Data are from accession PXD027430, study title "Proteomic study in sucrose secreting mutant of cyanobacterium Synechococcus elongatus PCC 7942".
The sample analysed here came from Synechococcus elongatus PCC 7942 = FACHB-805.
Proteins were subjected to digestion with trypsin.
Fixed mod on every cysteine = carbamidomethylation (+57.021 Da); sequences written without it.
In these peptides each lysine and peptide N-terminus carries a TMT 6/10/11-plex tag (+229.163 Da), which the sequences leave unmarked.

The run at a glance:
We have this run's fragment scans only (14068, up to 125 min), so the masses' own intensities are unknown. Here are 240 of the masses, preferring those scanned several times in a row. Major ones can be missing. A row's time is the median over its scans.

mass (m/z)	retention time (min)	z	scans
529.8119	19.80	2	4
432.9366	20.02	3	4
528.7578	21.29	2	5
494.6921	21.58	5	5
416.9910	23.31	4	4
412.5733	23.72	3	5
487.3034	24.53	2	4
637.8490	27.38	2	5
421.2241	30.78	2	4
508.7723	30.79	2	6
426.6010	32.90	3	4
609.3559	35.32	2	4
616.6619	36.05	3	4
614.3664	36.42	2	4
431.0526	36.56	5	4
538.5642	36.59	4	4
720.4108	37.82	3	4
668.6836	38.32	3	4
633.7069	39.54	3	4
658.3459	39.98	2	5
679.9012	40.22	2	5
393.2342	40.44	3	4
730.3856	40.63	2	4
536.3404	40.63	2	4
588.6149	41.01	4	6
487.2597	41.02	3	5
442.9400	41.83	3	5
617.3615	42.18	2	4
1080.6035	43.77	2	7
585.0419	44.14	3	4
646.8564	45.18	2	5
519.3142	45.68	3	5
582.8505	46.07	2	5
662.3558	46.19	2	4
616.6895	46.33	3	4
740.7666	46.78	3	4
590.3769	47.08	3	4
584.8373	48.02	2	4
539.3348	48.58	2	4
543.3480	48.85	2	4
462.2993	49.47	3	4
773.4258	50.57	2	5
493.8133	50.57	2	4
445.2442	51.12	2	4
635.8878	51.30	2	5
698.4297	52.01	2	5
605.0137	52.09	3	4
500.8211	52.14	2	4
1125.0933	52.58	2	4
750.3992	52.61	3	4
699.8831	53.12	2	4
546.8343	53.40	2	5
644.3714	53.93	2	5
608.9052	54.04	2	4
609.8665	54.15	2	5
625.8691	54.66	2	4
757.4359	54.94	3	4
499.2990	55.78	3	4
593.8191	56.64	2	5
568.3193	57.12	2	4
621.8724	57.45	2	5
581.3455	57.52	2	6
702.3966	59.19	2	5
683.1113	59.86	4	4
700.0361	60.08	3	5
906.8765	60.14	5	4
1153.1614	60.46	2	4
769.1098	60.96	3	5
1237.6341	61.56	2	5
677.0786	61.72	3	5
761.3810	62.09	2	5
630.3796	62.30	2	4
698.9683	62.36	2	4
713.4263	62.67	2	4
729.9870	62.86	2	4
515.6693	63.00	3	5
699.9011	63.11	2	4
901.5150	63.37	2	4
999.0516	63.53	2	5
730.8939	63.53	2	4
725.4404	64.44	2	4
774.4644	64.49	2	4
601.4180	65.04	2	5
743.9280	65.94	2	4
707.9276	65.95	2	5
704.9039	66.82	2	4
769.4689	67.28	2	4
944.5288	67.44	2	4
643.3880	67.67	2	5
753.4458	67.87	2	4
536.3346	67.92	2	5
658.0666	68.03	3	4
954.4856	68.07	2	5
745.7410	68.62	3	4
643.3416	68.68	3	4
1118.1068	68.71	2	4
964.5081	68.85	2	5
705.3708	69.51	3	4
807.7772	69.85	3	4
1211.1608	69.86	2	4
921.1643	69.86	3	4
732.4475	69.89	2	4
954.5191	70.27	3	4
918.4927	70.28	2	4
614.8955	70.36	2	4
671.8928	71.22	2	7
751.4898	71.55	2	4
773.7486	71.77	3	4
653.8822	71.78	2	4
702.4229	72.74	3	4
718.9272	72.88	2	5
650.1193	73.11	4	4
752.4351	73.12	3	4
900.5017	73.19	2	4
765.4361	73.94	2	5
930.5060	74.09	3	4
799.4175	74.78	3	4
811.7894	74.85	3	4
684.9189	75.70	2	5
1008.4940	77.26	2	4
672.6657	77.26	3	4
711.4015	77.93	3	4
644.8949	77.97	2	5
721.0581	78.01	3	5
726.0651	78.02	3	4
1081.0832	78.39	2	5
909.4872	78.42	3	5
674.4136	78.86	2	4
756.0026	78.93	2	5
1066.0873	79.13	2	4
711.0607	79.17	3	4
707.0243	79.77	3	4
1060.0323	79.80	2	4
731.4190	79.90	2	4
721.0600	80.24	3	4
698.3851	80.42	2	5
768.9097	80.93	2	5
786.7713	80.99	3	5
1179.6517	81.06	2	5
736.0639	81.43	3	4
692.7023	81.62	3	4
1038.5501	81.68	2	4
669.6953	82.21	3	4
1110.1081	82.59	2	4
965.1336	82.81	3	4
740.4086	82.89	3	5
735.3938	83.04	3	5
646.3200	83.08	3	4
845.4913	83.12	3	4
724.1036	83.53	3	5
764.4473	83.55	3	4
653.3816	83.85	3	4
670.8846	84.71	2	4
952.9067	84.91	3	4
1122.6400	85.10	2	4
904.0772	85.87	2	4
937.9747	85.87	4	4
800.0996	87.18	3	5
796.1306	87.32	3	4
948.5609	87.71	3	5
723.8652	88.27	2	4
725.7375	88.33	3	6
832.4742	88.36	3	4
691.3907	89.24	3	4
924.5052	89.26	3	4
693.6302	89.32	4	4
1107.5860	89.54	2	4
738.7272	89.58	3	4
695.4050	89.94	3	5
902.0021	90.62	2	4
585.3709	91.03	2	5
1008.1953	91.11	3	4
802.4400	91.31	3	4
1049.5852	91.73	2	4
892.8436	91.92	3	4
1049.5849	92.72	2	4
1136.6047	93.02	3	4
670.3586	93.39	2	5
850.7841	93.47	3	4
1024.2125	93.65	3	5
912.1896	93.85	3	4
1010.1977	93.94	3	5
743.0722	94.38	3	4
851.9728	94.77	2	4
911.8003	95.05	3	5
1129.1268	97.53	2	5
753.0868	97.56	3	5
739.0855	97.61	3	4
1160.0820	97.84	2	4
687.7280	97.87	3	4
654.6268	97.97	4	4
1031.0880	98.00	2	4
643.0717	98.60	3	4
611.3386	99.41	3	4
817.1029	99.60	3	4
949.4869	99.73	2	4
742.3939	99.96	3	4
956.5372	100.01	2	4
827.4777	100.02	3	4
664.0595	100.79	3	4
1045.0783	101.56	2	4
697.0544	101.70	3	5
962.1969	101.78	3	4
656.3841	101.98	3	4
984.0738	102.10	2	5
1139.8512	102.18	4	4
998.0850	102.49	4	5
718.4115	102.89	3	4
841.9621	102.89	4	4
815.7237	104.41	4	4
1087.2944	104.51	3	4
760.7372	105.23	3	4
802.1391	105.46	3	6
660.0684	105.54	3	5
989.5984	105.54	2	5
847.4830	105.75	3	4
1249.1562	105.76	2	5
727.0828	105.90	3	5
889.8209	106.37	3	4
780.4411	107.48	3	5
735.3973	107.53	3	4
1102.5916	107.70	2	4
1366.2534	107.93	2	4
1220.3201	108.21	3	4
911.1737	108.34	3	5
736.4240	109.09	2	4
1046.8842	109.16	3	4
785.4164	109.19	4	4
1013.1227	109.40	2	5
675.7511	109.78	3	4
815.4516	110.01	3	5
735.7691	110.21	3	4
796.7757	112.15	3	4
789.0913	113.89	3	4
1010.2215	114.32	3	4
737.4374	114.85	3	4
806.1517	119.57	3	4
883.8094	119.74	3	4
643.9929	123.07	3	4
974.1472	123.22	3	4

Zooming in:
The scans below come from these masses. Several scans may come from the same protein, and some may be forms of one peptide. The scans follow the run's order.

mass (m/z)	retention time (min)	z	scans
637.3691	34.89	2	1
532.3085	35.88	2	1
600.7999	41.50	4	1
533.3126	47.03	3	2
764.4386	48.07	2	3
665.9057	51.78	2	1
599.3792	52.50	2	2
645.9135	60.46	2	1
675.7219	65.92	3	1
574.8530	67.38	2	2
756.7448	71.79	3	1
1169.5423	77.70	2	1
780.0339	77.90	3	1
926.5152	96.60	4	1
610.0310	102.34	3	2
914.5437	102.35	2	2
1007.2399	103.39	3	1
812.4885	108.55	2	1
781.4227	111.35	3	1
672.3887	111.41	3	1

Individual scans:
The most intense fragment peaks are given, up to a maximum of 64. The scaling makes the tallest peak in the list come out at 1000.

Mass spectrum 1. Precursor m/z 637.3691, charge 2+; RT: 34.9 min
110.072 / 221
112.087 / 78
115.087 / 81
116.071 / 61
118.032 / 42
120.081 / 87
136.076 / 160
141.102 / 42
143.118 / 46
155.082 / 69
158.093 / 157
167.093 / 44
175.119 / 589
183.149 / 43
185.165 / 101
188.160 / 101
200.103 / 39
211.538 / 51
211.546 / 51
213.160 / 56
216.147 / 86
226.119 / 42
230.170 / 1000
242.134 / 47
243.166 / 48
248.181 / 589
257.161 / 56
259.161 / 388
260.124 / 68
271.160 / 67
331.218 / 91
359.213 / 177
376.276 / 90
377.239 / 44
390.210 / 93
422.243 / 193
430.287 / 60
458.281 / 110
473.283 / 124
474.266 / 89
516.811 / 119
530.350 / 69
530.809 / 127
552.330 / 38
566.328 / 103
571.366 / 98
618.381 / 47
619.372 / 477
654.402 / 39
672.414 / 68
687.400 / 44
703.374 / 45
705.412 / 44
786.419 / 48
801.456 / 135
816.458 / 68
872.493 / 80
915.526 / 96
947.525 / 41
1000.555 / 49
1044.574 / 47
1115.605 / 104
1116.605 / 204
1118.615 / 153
Fragment ions: y(1) = 175.119, y(4) = 473.283, y(6) = 703.374, y(7) = 816.458, y(8) = 915.526, b(1) = 359.213, b(2) = 458.281, b(3) = 571.366, b(4) = 672.414, b(5) = 801.456, b(6) = 872.493, b(7) = 1000.555, y(1)-NH3 = 158.093, y(2)-NH3 = 257.161, b(4)-H2O = 654.402, a(1) = 331.218, a(2) = 430.287, imm(R-NH3) = 112.087, tag ion = 230.170
Hits:
  EVLTEAQVR, probability 99%
From: Twitching motility protein (Synpcc7942_2349, Q31KP0)

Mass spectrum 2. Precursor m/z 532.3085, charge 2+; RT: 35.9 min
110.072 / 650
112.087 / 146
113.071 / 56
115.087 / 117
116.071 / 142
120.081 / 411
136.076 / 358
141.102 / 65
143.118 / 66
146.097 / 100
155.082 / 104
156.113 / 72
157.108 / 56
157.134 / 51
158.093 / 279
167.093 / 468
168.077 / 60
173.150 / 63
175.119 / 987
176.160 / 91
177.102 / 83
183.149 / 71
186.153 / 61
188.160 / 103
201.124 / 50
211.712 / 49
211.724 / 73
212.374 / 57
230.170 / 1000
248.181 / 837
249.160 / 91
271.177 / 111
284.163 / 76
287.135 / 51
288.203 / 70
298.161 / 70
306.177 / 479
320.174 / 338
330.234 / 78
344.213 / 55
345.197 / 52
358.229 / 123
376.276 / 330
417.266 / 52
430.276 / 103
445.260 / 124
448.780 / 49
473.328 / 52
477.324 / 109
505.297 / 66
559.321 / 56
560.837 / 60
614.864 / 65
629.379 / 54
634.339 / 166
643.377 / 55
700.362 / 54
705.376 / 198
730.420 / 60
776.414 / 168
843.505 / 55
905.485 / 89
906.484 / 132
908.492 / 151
Fragment ions: y(1) = 175.119, y(2) = 288.203, y(4) = 430.276, y(5) = 559.321, b(1) = 358.229, b(2) = 505.297, b(3) = 634.339, b(4) = 705.376, b(5) = 776.414, y(1)-H2O = 157.108, y(1)-NH3 = 158.093, y(2)-NH3 = 271.177, a(1) = 330.234, imm(R-NH3) = 112.087, imm(F) = 120.081, tag ion = 230.170
Hits:
  QFEAALR, probability 99%
From: Twitching motility protein (Synpcc7942_2349, Q31KP0)

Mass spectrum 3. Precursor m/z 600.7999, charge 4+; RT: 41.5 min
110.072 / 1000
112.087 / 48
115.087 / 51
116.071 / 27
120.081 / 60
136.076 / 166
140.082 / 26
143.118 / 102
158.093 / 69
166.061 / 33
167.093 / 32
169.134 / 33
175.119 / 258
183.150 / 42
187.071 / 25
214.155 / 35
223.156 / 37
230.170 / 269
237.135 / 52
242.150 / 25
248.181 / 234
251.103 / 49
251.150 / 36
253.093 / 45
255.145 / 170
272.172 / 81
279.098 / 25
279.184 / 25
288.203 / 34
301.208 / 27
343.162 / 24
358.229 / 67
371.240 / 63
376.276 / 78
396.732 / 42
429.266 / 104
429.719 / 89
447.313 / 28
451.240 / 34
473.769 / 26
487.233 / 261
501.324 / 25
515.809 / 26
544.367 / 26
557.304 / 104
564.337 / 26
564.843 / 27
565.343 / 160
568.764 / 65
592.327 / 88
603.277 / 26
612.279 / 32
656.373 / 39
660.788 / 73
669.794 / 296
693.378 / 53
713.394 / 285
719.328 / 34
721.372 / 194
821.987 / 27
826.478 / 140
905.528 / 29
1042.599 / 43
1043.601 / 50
Fragment ions: y(1) = 175.119, y(2) = 272.172, y(3) = 371.240, y(5) = 557.304, y(6) = 656.373, y(7) = 713.394, y(8) = 826.478, b(1) = 358.229, b(2) = 429.266, b(3) = 592.327, b(4) = 721.372, b(5)++ = 429.719, b(6)++ = 487.233, b(7)++ = 568.764, b(8)++ = 612.279, b(9)++ = 669.794, b(10)++ = 719.328, y(1)-NH3 = 158.093, y(2)-NH3 = 255.145, b(8)-H2O++ = 603.277, b(9)-H2O++ = 660.788, a(3) = 564.337, a(4) = 693.378, internal-GE = 187.071, internal-HL-CO = 223.156, internal-VH = 237.135, internal-YS = 251.103, internal-HL = 251.150, internal-HD = 253.093, internal-DY = 279.098, internal-GVGE = 343.162, imm(H) = 110.072, imm(R-NH3) = 112.087, imm(Y) = 136.076, tag ion = 230.170
Hits:
  QAYEHDYSDVHLGVGEVPR, probability 99%
From: Twitching motility protein (Synpcc7942_2349, Q31KP0)

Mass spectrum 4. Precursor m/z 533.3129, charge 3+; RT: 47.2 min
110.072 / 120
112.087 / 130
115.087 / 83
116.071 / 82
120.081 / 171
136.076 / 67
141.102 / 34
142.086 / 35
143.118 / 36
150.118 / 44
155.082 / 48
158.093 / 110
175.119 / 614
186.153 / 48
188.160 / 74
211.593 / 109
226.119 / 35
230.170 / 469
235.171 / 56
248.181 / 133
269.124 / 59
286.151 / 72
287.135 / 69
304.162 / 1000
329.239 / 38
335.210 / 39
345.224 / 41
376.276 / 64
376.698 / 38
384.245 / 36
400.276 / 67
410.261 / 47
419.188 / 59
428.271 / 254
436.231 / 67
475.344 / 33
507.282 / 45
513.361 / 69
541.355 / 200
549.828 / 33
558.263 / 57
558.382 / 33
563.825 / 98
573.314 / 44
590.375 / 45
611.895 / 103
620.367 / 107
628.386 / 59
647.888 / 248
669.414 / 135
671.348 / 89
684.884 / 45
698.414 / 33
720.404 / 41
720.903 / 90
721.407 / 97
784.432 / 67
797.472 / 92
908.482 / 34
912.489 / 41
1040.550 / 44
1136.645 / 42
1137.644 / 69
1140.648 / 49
Fragment ions: y(1) = 175.119, y(2) = 304.162, y(3) = 419.188, b(2) = 428.271, b(3) = 541.355, b(4) = 669.414, b(5) = 797.472, b(8)++ = 590.375, b(9)++ = 647.888, y(1)-NH3 = 158.093, y(2)-H2O = 286.151, y(2)-NH3 = 287.135, y(4)-NH3 = 558.263, y(5)-NH3 = 671.348, y(6)-NH3 = 784.432, y(7)-NH3 = 912.489, y(8)-NH3 = 1040.550, b(2)-H2O = 410.261, a(2) = 400.276, a(3) = 513.361, imm(R-NH3) = 112.087, tag ion = 230.170
Hits:
  PTIQQLIRDER, probability 99%
From: Small ribosomal subunit protein uS12 (rpsL, P63200)

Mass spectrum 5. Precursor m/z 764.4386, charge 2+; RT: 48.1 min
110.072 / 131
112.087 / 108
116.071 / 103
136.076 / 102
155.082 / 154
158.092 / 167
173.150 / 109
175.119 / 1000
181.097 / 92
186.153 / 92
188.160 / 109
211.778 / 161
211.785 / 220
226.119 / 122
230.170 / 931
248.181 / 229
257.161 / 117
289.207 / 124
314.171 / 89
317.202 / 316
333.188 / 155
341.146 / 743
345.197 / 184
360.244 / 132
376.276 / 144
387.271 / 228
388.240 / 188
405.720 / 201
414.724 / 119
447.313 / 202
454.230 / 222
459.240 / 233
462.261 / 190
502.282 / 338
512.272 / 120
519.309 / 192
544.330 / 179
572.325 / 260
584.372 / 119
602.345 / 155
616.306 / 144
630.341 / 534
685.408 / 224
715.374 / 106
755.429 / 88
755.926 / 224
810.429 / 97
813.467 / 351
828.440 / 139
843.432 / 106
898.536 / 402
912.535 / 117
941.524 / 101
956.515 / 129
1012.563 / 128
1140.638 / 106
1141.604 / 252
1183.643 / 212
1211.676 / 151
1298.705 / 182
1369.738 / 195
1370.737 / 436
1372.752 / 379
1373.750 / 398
Fragment ions: y(1) = 175.119, y(3) = 387.271, y(8) = 898.536, y(10) = 1140.638, y(11) = 1211.676, b(1) = 317.202, b(2) = 388.240, b(3) = 502.282, b(4) = 630.341, b(6) = 828.440, b(7) = 941.524, b(8) = 1012.563, b(9) = 1141.604, y(1)-NH3 = 158.092, y(2)-NH3 = 257.161, b(6)-H2O = 810.429, a(1) = 289.207, a(2) = 360.244, a(4) = 602.345, precursor-H2O++ = 755.429, precursor-NH3++ = 755.926, internal-LAE = 314.171, internal-PTLAE = 512.272, imm(R-NH3) = 112.087, tag ion = 230.170
Hits:
  SANQPTLAEIVR, probability 99%
From: Twitching motility protein (Synpcc7942_2349, Q31KP0)
Further peaks fit a co-eluting peptide: DNLLQVGPESAR, 2+, precursor 764.42. Ions: y(3) = 333.188, b(2) = 459.240, b(3) = 572.325, y(6) = 616.306, b(4) = 685.408, y(7) = 715.374, b(5) = 813.467, y(8) = 843.432, b(6) = 912.535, y(9) = 956.515, y(11) = 1183.643

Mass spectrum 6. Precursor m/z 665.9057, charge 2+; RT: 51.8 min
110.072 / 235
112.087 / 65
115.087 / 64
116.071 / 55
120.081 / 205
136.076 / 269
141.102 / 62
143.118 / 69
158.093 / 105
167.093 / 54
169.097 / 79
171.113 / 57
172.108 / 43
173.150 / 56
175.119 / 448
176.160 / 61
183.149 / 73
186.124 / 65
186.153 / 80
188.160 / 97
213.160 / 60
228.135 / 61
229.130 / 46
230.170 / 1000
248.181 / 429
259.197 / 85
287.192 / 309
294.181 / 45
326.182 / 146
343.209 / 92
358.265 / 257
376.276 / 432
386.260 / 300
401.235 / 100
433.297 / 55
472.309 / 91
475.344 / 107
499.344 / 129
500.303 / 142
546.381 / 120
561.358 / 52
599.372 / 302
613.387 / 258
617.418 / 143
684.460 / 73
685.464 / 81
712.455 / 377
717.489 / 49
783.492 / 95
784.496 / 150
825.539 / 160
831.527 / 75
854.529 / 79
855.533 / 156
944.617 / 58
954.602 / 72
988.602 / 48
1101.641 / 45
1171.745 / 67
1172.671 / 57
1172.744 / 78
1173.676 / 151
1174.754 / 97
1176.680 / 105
Fragment ions: y(1) = 175.119, y(3) = 343.209, b(1) = 287.192, b(2) = 401.235, b(3) = 500.303, b(4) = 599.372, b(5) = 712.455, b(6) = 825.539, b(7) = 988.602, y(1)-NH3 = 158.093, y(2)-NH3 = 229.130, y(3)-NH3 = 326.182, a(1) = 259.197, a(3) = 472.309, a(5) = 684.460, imm(R-NH3) = 112.087, imm(Y) = 136.076, tag ion = 230.170
Hits:
  GNVVILYPAR, probability 99%
From: Organic solvent tolerance-like N-terminal domain-containing protein (Synpcc7942_0514, Q31QX3)
Further peaks fit a co-eluting peptide: GVLNVAAVK, 2+, precursor 664.94. Ions: y(1) = 376.276, b(2) = 386.260, y(2) = 475.344, b(3) = 499.344, y(3) = 546.381, b(4) = 613.387, y(4) = 617.418, b(6) = 783.492, b(7) = 854.529

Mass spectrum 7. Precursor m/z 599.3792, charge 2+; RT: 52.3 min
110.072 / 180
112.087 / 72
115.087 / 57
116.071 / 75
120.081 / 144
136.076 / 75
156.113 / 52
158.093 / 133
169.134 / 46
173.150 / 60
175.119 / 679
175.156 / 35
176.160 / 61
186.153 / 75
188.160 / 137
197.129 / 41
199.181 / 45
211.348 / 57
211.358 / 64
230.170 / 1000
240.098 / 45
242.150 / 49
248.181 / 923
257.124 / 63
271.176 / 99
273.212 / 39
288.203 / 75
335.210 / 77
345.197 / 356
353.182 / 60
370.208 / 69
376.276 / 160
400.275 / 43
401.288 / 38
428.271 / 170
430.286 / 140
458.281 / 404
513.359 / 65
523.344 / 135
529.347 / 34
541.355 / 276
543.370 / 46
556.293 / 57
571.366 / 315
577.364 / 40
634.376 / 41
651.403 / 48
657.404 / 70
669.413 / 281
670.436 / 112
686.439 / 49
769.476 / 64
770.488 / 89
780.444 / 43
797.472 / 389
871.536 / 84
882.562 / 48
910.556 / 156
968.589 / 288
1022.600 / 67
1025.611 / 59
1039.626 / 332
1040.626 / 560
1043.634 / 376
Relative to scan 4, this peptide measures about 400.17 Da lighter. Shared peaks include that scan's b(2), b(3), b(4), b(5) and y(1).
Fragment ions: y(1) = 175.119, y(2) = 288.203, y(3) = 401.288, y(4) = 529.347, y(5) = 657.404, y(6) = 770.488, y(7) = 871.536, b(2) = 428.271, b(3) = 541.355, b(4) = 669.413, b(5) = 797.472, b(6) = 910.556, y(1)-NH3 = 158.093, y(2)-NH3 = 271.176, b(3)-H2O = 523.344, b(4)-H2O = 651.403, b(5)-NH3 = 780.444, a(2) = 400.275, a(3) = 513.359, a(5) = 769.476, a(6) = 882.562, internal-IQQ = 370.208, imm(R-NH3) = 112.087, tag ion = 230.170
Hits:
  PTIQQLIR, probability 99%
From: Small ribosomal subunit protein uS12 (rpsL, P63200)

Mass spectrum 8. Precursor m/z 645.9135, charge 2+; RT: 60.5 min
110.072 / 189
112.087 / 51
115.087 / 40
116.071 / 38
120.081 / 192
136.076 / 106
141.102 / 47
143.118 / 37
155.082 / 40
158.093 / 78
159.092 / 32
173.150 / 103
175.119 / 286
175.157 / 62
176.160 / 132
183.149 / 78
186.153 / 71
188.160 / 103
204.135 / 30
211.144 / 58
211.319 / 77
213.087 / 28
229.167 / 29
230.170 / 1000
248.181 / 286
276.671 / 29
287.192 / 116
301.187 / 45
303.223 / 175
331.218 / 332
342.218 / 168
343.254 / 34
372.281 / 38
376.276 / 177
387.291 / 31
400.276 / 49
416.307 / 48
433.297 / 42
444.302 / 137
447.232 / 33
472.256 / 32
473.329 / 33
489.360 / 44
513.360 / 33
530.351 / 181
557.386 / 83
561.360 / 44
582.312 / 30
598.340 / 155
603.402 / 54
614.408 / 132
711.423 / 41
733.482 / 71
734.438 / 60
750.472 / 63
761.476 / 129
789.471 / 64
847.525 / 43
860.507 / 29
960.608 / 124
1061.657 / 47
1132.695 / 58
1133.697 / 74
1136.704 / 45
Fragment ions: y(1) = 376.276, y(2) = 489.360, y(3) = 603.402, y(4) = 750.472, y(6) = 960.608, b(1) = 331.218, a(1) = 303.223, a(2) = 400.276, a(3) = 513.360, imm(F) = 120.081, tag ion = 230.170
Hits:
  TPLFNIK, probability 90%
  TLPFNIK, probability 5%
From: histidine kinase (nblS, Q8RQ68)

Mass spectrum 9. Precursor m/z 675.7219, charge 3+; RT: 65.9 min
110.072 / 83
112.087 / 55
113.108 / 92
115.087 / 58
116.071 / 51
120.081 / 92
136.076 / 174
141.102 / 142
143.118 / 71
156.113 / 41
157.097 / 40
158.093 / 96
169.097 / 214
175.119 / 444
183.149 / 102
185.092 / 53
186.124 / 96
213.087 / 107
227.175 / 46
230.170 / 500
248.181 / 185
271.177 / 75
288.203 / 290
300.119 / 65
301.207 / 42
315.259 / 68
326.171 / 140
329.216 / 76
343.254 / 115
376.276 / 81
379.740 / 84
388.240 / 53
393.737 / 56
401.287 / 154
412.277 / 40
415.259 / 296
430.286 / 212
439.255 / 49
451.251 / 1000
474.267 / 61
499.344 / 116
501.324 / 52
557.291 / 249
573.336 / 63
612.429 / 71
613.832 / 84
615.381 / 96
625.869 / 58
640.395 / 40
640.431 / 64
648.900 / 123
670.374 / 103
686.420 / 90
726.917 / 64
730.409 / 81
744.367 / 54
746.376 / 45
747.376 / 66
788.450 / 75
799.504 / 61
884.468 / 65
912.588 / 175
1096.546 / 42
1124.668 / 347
Fragment ions: y(1) = 175.119, y(2) = 288.203, y(4) = 474.267, y(5) = 573.336, y(6) = 686.420, y(7) = 799.504, y(8) = 912.588, y(10) = 1124.668, b(1) = 301.207, b(2) = 388.240, b(3) = 501.324, b(4)++ = 329.216, b(5)++ = 393.737, b(6)++ = 451.251, b(8)++ = 557.291, b(9)++ = 613.832, b(10)++ = 670.374, b(11)++ = 726.917, y(1)-NH3 = 158.093, y(2)-NH3 = 271.177, b(4)-NH3 = 640.395, b(6)-NH3 = 884.468, b(8)-NH3 = 1096.546, internal-VG = 157.097, internal-DP-CO = 185.092, internal-DP = 213.087, internal-II = 227.175, internal-PDI = 326.171, internal-PDII = 439.255, imm(R-NH3) = 112.087, tag ion = 230.170
Hits:
  ASLREDPDIILVGELR, probability 99%
From: Twitching motility protein (Synpcc7942_2349, Q31KP0)

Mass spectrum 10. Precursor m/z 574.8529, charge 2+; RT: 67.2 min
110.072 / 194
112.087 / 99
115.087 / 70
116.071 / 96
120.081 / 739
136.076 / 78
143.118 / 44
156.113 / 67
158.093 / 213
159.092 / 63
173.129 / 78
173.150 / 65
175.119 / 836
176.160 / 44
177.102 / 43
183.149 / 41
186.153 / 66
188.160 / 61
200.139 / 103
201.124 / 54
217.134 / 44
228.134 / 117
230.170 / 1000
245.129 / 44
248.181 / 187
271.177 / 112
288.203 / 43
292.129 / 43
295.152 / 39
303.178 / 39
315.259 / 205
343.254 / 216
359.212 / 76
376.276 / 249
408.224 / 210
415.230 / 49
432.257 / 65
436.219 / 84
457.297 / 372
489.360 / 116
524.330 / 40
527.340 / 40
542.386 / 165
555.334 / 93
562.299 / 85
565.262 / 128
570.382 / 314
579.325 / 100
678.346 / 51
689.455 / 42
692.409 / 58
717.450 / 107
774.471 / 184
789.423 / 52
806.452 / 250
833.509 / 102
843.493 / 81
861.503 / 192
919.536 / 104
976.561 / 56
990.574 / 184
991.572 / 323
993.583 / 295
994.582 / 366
Fragment ions: y(1) = 175.119, y(2) = 288.203, y(4) = 432.257, y(5) = 579.325, y(6) = 692.409, y(7) = 806.452, b(1) = 343.254, b(2) = 457.297, b(3) = 570.382, b(4) = 717.450, b(5) = 774.471, b(6) = 861.503, y(1)-NH3 = 158.093, y(2)-NH3 = 271.177, y(4)-NH3 = 415.230, y(5)-NH3 = 562.299, y(7)-NH3 = 789.423, b(6)-H2O = 843.493, a(1) = 315.259, a(3) = 542.386, a(4) = 689.455, a(6) = 833.509, internal-SL-CO = 173.129, internal-NI-CO = 200.139, internal-SL = 201.124, internal-NI = 228.134, internal-FGS = 292.129, imm(R-NH3) = 112.087, imm(F) = 120.081, tag ion = 230.170
Hits:
  INIFGSLR, probability 99%
From: Twitching motility protein (Synpcc7942_2349, Q31KP0)

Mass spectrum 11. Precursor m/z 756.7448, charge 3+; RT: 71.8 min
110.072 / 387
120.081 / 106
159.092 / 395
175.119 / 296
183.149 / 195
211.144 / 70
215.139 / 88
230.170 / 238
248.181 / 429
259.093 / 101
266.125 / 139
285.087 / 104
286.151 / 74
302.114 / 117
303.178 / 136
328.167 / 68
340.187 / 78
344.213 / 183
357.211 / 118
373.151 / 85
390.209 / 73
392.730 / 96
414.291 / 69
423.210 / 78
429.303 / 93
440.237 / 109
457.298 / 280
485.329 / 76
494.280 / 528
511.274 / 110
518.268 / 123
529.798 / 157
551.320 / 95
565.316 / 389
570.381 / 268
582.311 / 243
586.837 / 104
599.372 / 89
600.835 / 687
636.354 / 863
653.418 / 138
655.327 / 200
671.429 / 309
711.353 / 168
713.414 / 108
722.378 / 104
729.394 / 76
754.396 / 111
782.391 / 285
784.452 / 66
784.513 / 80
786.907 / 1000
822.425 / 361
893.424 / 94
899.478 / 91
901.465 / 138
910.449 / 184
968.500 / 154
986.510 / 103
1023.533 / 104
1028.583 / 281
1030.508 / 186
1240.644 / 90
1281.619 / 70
Fragment ions: y(1) = 175.119, y(2) = 303.178, y(3) = 390.209, y(4) = 518.268, y(5) = 655.327, y(5)++ = 328.167, y(6) = 754.396, y(7) = 901.465, y(8) = 1030.508, y(10) = 1240.644, b(1) = 344.213, b(2) = 457.298, b(3) = 570.381, b(4) = 671.429, b(5) = 784.513, b(7) = 1028.583, y(2)-NH3 = 286.151, b(4)-H2O = 653.418, a(2) = 429.303, internal-PIE = 340.187, imm(H) = 110.072, imm(F) = 120.081, tag ion = 230.170
Hits:
  NIITIEDPIEFVHQSQR, probability 99%
From: Twitching motility protein (Synpcc7942_2349, Q31KP0)

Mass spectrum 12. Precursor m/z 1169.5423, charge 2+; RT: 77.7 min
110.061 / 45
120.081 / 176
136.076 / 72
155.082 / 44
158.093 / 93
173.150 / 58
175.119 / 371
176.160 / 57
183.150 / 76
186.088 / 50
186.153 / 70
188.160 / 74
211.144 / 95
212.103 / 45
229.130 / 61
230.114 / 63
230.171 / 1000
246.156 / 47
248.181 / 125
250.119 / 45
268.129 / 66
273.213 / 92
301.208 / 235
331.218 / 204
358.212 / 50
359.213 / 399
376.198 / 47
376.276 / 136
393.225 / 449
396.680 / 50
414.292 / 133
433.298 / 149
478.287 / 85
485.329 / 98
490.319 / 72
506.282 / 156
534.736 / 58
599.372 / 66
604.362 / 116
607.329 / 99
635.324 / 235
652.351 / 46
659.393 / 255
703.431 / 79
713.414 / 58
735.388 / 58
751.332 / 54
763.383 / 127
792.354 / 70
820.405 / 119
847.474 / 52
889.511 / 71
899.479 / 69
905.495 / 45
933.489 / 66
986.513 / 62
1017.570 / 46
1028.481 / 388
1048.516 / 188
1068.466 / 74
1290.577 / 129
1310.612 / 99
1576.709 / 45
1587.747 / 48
Fragment ions: y(1) = 175.119, y(2) = 246.156, y(3) = 393.225, y(9) = 1028.481, y(11) = 1290.577, b(1) = 359.213, b(2) = 506.282, b(3) = 635.324, b(4) = 763.383, b(5) = 820.405, b(6) = 933.489, b(7) = 1048.516, b(9) = 1310.612, y(1)-NH3 = 158.093, y(2)-NH3 = 229.130, y(3)-NH3 = 376.198, y(13)-NH3++ = 751.332, a(1) = 331.218, a(2) = 478.287, a(3) = 607.329, a(4) = 735.388, a(6) = 905.495, internal-QG = 186.088, internal-TQ-H2O = 212.103, internal-TQ = 230.114, imm(F) = 120.081, imm(Y) = 136.076, tag ion = 230.171
Hits:
  EFEQGLDFDGATQYDFAR, probability 99%
From: Twitching motility protein (Synpcc7942_2349, Q31KP0)

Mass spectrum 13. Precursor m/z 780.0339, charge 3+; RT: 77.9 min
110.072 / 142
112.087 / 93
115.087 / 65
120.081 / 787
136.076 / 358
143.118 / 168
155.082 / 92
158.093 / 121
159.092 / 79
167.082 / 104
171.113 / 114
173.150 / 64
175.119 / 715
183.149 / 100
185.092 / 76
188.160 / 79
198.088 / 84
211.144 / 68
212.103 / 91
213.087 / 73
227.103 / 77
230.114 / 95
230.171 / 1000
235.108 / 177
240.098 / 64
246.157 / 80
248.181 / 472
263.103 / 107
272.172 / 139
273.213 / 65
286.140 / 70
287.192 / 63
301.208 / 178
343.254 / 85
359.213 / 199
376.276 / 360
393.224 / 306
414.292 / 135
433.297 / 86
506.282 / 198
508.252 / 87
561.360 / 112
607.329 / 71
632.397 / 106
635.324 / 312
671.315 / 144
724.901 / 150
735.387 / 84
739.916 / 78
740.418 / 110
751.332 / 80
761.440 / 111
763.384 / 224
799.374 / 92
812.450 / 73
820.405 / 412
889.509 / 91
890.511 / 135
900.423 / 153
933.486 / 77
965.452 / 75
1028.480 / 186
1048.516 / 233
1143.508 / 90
Same neutral mass as scan 12, in a different charge state and at about the same time. Recurring here: scan 12's b(4), b(5), b(6), b(7), y(1), y(2), y(3) and y(9).
Fragment ions: y(1) = 175.119, y(2) = 246.157, y(3) = 393.224, y(4) = 508.252, y(5) = 671.315, y(6) = 799.374, y(7) = 900.423, y(9) = 1028.480, y(10) = 1143.508, b(1) = 359.213, b(2) = 506.282, b(3) = 635.324, b(4) = 763.384, b(5) = 820.405, b(6) = 933.486, b(7) = 1048.516, y(1)-NH3 = 158.093, y(13)-NH3++ = 751.332, a(3) = 607.329, a(4) = 735.387, internal-GL-CO = 143.118, internal-GL = 171.113, internal-TQ-H2O = 212.103, internal-TQ = 230.114, internal-DF-CO = 235.108, internal-DF = 263.103, internal-GLD = 286.140, imm(R-NH3) = 112.087, imm(F) = 120.081, imm(Y) = 136.076, tag ion = 230.171
Hits:
  EFEQGLDFDGATQYDFAR, probability 99%
From: Twitching motility protein (Synpcc7942_2349, Q31KP0)

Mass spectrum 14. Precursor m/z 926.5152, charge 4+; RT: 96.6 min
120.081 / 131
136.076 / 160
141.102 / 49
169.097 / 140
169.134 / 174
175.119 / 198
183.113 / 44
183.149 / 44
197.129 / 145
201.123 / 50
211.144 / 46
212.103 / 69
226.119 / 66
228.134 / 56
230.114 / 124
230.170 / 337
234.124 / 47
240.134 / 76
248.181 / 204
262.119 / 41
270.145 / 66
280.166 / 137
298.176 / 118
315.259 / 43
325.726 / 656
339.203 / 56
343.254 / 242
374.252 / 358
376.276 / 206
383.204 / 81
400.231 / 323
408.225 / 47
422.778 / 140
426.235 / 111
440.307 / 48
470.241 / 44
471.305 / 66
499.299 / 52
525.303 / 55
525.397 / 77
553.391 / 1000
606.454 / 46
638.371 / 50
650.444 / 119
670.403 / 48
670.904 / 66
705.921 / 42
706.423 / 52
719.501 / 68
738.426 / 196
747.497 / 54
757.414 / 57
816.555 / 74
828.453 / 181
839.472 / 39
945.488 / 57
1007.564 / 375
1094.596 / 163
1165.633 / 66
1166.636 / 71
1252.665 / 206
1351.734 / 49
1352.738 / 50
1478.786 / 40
Fragment ions: y(1) = 175.119, y(3) = 400.231, y(4) = 499.299, y(7) = 738.426, y(8) = 839.472, y(10) = 1007.564, y(11) = 1094.596, y(12) = 1165.633, y(13) = 1252.665, y(14) = 1351.734, b(1) = 343.254, b(2) = 440.307, b(3) = 553.391, b(4) = 650.444, b(5) = 747.497, y(3)-NH3 = 383.204, a(1) = 315.259, a(3) = 525.397, a(5) = 719.501, internal-PA-CO = 141.102, internal-PA = 169.097, internal-PV-CO = 169.134, internal-LS-H2O = 183.113, internal-PL-CO = 183.149, internal-PV = 197.129, internal-LS = 201.123, internal-PL = 211.144, internal-TQ-H2O = 212.103, internal-PQ = 226.119, internal-QV = 228.134, internal-TQ = 230.114, internal-PAA = 240.134, internal-PAT = 270.145, internal-PVT-H2O = 280.166, internal-PVT = 298.176, internal-PAAV = 339.203, internal-PVTQ = 426.235, internal-PPFGA = 470.241, internal-PVTQV = 525.303, imm(F) = 120.081, tag ion = 230.170, y(12) iso1 = 1166.636, y(14) iso1 = 1352.738
Hits:
  LPLPPPPPPFGAGGLSAMPVTQVSASPATPAAVPQR, probability 90%
From: Twitching motility protein (Synpcc7942_2349, Q31KP0)

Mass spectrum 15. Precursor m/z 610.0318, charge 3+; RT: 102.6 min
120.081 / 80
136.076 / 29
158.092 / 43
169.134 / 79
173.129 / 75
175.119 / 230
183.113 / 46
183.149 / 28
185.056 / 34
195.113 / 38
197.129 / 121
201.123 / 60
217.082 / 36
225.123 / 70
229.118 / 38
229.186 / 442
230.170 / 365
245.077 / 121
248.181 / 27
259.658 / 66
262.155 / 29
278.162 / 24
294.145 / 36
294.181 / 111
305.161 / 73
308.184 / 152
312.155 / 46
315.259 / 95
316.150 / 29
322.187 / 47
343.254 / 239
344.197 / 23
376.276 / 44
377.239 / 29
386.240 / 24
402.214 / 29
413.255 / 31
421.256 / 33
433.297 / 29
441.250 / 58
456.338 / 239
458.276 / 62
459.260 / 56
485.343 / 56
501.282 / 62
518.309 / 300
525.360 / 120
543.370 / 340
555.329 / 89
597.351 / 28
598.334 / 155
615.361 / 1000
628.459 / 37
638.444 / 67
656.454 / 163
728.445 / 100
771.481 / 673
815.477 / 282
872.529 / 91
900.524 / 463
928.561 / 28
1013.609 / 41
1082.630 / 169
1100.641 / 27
Fragment ions: y(1) = 175.119, y(2) = 322.187, y(3) = 421.256, y(4) = 518.309, y(4)++ = 259.658, y(5) = 615.361, y(5)++ = 308.184, y(6) = 728.445, y(7) = 815.477, y(8) = 928.561, b(1) = 343.254, b(2) = 456.338, b(3) = 543.370, b(4) = 656.454, b(5) = 771.481, b(6) = 900.524, b(7) = 1013.609, b(8) = 1100.641, y(1)-NH3 = 158.092, y(2)-NH3 = 305.161, y(4)-NH3 = 501.282, y(5)-NH3 = 598.334, b(3)-H2O = 525.360, b(4)-H2O = 638.444, b(8)-H2O = 1082.630, a(1) = 315.259, a(4) = 628.459, a(6) = 872.529, internal-PV-CO = 169.134, internal-LS-CO = 173.129, internal-LS-H2O = 183.113, internal-PP = 195.113, internal-PV = 197.129, internal-LS = 201.123, internal-DE-CO = 217.082, internal-LD = 229.118, internal-DE = 245.077, internal-PPV = 294.181, internal-SLD = 316.150, internal-PVF = 344.197, internal-PPVF = 441.250, imm(F) = 120.081, tag ion = 230.170
Hits:
  ILSLDELSLPPVFR, probability 99%
From: Twitching motility protein (Synpcc7942_2349, Q31KP0)

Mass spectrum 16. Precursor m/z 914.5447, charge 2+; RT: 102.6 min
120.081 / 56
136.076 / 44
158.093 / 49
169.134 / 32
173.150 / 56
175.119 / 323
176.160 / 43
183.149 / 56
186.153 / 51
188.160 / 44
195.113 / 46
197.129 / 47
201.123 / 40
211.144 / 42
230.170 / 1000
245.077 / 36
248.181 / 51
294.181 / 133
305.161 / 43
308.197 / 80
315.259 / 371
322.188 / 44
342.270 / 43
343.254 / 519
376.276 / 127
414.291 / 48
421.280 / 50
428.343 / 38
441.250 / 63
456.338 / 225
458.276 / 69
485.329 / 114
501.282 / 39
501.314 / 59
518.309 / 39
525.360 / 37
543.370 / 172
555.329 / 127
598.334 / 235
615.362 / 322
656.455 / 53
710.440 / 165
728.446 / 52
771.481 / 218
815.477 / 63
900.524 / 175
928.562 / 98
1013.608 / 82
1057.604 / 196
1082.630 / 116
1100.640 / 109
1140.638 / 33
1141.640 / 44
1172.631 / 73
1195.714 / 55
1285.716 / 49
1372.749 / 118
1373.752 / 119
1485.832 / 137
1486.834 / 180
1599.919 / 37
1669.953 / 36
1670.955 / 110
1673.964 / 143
Same neutral mass as scan 15, at another charge and at about the same time. Recurring here: that scan's b(8), y(1), y(2), y(4), y(5), y(6), y(7) and y(8).
Fragment ions: y(1) = 175.119, y(2) = 322.188, y(4) = 518.309, y(5) = 615.362, y(6) = 728.446, y(7) = 815.477, y(8) = 928.562, y(9) = 1057.604, y(10) = 1172.631, y(11) = 1285.716, y(12) = 1372.749, y(13) = 1485.832, b(1) = 343.254, b(2) = 456.338, b(3) = 543.370, b(4) = 656.455, b(5) = 771.481, b(6) = 900.524, b(7) = 1013.608, b(8) = 1100.640, y(1)-NH3 = 158.093, y(2)-NH3 = 305.161, y(4)-NH3 = 501.282, y(5)-NH3 = 598.334, b(3)-H2O = 525.360, b(8)-H2O = 1082.630, b(9)-H2O = 1195.714, a(1) = 315.259, a(2) = 428.343, internal-PV-CO = 169.134, internal-LP-CO = 183.149, internal-PP = 195.113, internal-PV = 197.129, internal-LS = 201.123, internal-LP = 211.144, internal-DE = 245.077, internal-PPV = 294.181, internal-LPP = 308.197, internal-PPVF = 441.250, imm(F) = 120.081, tag ion = 230.170, y(12) iso1 = 1373.752, y(13) iso1 = 1486.834
Hits:
  ILSLDELSLPPVFR, probability 99%
From: Twitching motility protein (Synpcc7942_2349, Q31KP0)

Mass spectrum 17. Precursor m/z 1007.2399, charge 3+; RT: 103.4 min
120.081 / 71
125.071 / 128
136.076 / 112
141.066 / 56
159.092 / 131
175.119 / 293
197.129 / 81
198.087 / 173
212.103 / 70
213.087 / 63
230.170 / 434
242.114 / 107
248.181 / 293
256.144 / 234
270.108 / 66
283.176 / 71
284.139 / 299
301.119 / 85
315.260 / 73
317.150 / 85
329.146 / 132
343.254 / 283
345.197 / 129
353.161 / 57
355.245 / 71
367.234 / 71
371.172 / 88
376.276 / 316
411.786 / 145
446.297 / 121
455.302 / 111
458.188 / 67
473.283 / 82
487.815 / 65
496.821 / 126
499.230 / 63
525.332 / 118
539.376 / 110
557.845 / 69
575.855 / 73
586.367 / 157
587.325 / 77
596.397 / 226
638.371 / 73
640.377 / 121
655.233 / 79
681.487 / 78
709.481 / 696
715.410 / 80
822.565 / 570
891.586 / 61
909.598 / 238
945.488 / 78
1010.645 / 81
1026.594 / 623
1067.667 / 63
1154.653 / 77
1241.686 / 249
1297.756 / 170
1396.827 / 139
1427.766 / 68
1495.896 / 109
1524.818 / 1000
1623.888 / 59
Fragment ions: y(1) = 175.119, y(4) = 473.283, y(5) = 586.367, y(6) = 715.410, y(9) = 1026.594, y(10) = 1154.653, y(11) = 1241.686, y(12) = 1427.766, y(13) = 1524.818, y(14) = 1623.888, b(1) = 343.254, b(3) = 539.376, b(4) = 596.397, b(5) = 709.481, b(6) = 822.565, b(7) = 909.598, b(8) = 1010.645, b(9) = 1067.667, b(11) = 1297.756, b(12) = 1396.827, b(13) = 1495.896, b(7)-H2O = 891.586, a(1) = 315.260, a(5) = 681.487, internal-PV = 197.129, internal-PW-CO = 256.144, internal-PW = 284.139, internal-PWS-H2O = 353.161, internal-PVGL = 367.234, internal-PWS = 371.172, internal-PWSQ = 499.230, imm(W) = 159.092, tag ion = 230.170
Hits:
  LPVGLISTGTEVVPWSQPTLELGQIR, probability 99%
From: Molybdopterin molybdenumtransferase (moeA, Q56207)

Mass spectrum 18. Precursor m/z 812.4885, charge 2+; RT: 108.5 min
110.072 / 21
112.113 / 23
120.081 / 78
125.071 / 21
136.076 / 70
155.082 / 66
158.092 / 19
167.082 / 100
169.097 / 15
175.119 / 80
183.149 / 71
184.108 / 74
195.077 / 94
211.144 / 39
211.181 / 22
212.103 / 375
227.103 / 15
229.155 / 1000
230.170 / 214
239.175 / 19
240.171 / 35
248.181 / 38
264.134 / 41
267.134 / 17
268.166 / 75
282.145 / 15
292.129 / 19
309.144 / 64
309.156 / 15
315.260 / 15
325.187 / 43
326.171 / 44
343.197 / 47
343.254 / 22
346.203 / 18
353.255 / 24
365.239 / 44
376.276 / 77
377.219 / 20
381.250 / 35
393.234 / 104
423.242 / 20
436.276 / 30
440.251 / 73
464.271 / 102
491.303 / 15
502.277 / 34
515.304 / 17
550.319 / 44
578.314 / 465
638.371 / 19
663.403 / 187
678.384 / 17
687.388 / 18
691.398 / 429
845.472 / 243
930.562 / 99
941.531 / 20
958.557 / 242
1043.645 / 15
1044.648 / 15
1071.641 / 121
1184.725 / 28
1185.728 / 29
Fragment ions: y(2) = 229.155, y(3) = 343.197, y(4) = 440.251, b(1) = 393.234, b(2) = 464.271, b(3) = 578.314, b(4) = 691.398, b(6) = 845.472, b(7) = 958.557, b(8) = 1071.641, b(9) = 1184.725, y(2)-H2O = 211.144, y(3)-H2O = 325.187, y(3)-NH3 = 326.171, b(7)-NH3 = 941.531, a(1) = 365.239, a(2) = 436.276, a(3) = 550.319, a(4) = 663.403, a(7) = 930.562, a(8) = 1043.645, internal-PG = 155.082, internal-PN-CO = 184.108, internal-PN = 212.103, internal-LPG = 268.166, internal-PNP = 309.156, internal-LPGL = 381.250, imm(Y) = 136.076, tag ion = 230.170, a(8) iso1 = 1044.648, b(9) iso1 = 1185.728
Hits:
  YANLPGLLLPNPI, probability 99%
From: Lipopolysaccharide biosynthesis proteins LPS (Synpcc7942_0528, Q31QV9)

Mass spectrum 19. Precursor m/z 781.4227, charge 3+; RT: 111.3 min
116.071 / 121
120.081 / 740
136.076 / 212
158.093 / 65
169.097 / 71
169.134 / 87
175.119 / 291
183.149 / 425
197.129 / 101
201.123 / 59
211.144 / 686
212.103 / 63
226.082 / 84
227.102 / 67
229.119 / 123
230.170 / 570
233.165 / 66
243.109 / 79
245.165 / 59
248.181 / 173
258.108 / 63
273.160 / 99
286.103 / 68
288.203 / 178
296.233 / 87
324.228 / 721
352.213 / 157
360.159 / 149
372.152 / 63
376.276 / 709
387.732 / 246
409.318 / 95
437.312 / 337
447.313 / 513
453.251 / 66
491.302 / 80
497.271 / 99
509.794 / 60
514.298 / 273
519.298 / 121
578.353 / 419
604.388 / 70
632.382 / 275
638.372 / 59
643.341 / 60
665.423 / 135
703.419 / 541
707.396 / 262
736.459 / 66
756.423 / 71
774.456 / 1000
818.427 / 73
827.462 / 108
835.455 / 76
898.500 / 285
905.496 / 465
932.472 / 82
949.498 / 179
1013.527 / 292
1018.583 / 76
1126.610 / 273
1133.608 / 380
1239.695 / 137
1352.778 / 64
Fragment ions: y(1) = 376.276, y(2) = 447.313, y(3) = 578.353, y(4) = 707.396, y(5) = 835.455, y(6) = 949.498, y(16)++ = 1013.527, b(3) = 519.298, b(4) = 632.382, b(5) = 703.419, b(6) = 774.456, b(7) = 905.496, b(8) = 1018.583, b(9) = 1133.608, y(5)-NH3 = 818.427, y(6)-NH3 = 932.472, a(3) = 491.302, a(4) = 604.388, internal-ID-CO = 201.123, internal-ID = 229.119, internal-NQ = 243.109, internal-QE = 258.108, internal-MID = 360.159, internal-NQE = 372.152, imm(F) = 120.081, tag ion = 230.170
Hits:
  STTLAAMIDFINQEMAK, probability 99%
From: Twitching motility protein (Synpcc7942_2349, Q31KP0)

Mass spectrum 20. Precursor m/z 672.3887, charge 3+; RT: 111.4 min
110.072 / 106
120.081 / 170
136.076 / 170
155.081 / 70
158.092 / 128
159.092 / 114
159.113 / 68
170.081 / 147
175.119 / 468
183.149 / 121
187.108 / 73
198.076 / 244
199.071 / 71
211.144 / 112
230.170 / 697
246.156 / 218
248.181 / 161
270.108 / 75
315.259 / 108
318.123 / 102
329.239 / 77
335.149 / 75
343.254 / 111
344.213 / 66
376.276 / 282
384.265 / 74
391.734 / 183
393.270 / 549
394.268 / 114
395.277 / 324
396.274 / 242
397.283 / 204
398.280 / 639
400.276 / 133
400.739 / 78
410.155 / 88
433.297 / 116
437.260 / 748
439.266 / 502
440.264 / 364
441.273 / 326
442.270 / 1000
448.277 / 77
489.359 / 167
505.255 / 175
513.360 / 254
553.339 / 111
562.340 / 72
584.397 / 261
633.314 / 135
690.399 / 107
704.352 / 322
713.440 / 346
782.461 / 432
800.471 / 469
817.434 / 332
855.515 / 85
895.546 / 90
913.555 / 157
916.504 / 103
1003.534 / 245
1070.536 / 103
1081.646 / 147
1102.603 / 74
Fragment ions: y(1) = 175.119, y(2) = 335.149, y(4) = 505.255, y(5) = 633.314, y(6) = 704.352, y(7) = 817.434, y(8) = 916.504, y(9) = 1003.534, y(10) = 1102.603, b(1) = 329.239, b(2) = 400.276, b(3) = 513.360, b(4) = 584.397, b(5) = 713.440, b(6) = 800.471, b(7) = 913.555, y(1)-NH3 = 158.092, y(2)-NH3 = 318.123, b(6)-H2O = 782.461, b(7)-H2O = 895.546, b(9)-H2O = 1081.646, tag ion = 230.170
Hits:
  VALAESLVSVIAQGLCR, probability 99%
From: Twitching motility protein (Synpcc7942_2349, Q31KP0)

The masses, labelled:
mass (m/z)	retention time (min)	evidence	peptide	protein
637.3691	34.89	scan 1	EVLTEAQVR	Twitching motility protein (Q31KP0)
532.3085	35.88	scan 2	QFEAALR	Twitching motility protein (Q31KP0)
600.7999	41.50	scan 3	QAYEHDYSDVHLGVGEVPR	Twitching motility protein (Q31KP0)
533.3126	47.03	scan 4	PTIQQLIRDER	rpsL
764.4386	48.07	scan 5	SANQPTLAEIVR	Twitching motility protein (Q31KP0)
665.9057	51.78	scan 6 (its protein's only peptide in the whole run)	GNVVILYPAR	Organic solvent tolerance-like N-terminal domain-containing protein (Q31QX3) (rests on one peptide)
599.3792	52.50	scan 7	PTIQQLIR	rpsL
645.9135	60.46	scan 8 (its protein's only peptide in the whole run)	TPLFNIK	nblS (rests on one peptide)
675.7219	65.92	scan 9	ASLREDPDIILVGELR	Twitching motility protein (Q31KP0)
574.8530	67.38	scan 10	INIFGSLR	Twitching motility protein (Q31KP0)
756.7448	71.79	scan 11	NIITIEDPIEFVHQSQR	Twitching motility protein (Q31KP0)
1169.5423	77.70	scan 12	EFEQGLDFDGATQYDFAR	Twitching motility protein (Q31KP0)
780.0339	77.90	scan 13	EFEQGLDFDGATQYDFAR	Twitching motility protein (Q31KP0)
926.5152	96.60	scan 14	LPLPPPPPPFGAGGLSAMPVTQVSASPATPAAVPQR	Twitching motility protein (Q31KP0)
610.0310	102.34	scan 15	ILSLDELSLPPVFR	Twitching motility protein (Q31KP0)
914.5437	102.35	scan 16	ILSLDELSLPPVFR	Twitching motility protein (Q31KP0)
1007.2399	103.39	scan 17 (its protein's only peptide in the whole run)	LPVGLISTGTEVVPWSQPTLELGQIR	moeA (rests on one peptide)
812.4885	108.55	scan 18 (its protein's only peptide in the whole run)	YANLPGLLLPNPI	Lipopolysaccharide biosynthesis proteins LPS (Q31QV9) (rests on one peptide)
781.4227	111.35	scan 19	STTLAAMIDFINQEMAK	Twitching motility protein (Q31KP0)
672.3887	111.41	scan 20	VALAESLVSVIAQGLCR	Twitching motility protein (Q31KP0)

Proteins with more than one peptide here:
- Scans 1, 2, 3, 5, 9, 10, 11, 12, 13, 14, 15, 16, 19 and 20: 12 peptides of Twitching motility protein (Synpcc7942_2349, Q31KP0). These scans cover residues 7-73, 99-125, 128-135, 148-161, 182-215, 229-251 and 299-315 of its 397 residues.
- Scans 4 and 7: 2 peptides of Small ribosomal subunit protein uS12 (rpsL, P63200). These scans cover residues 2-12 of its 124 residues.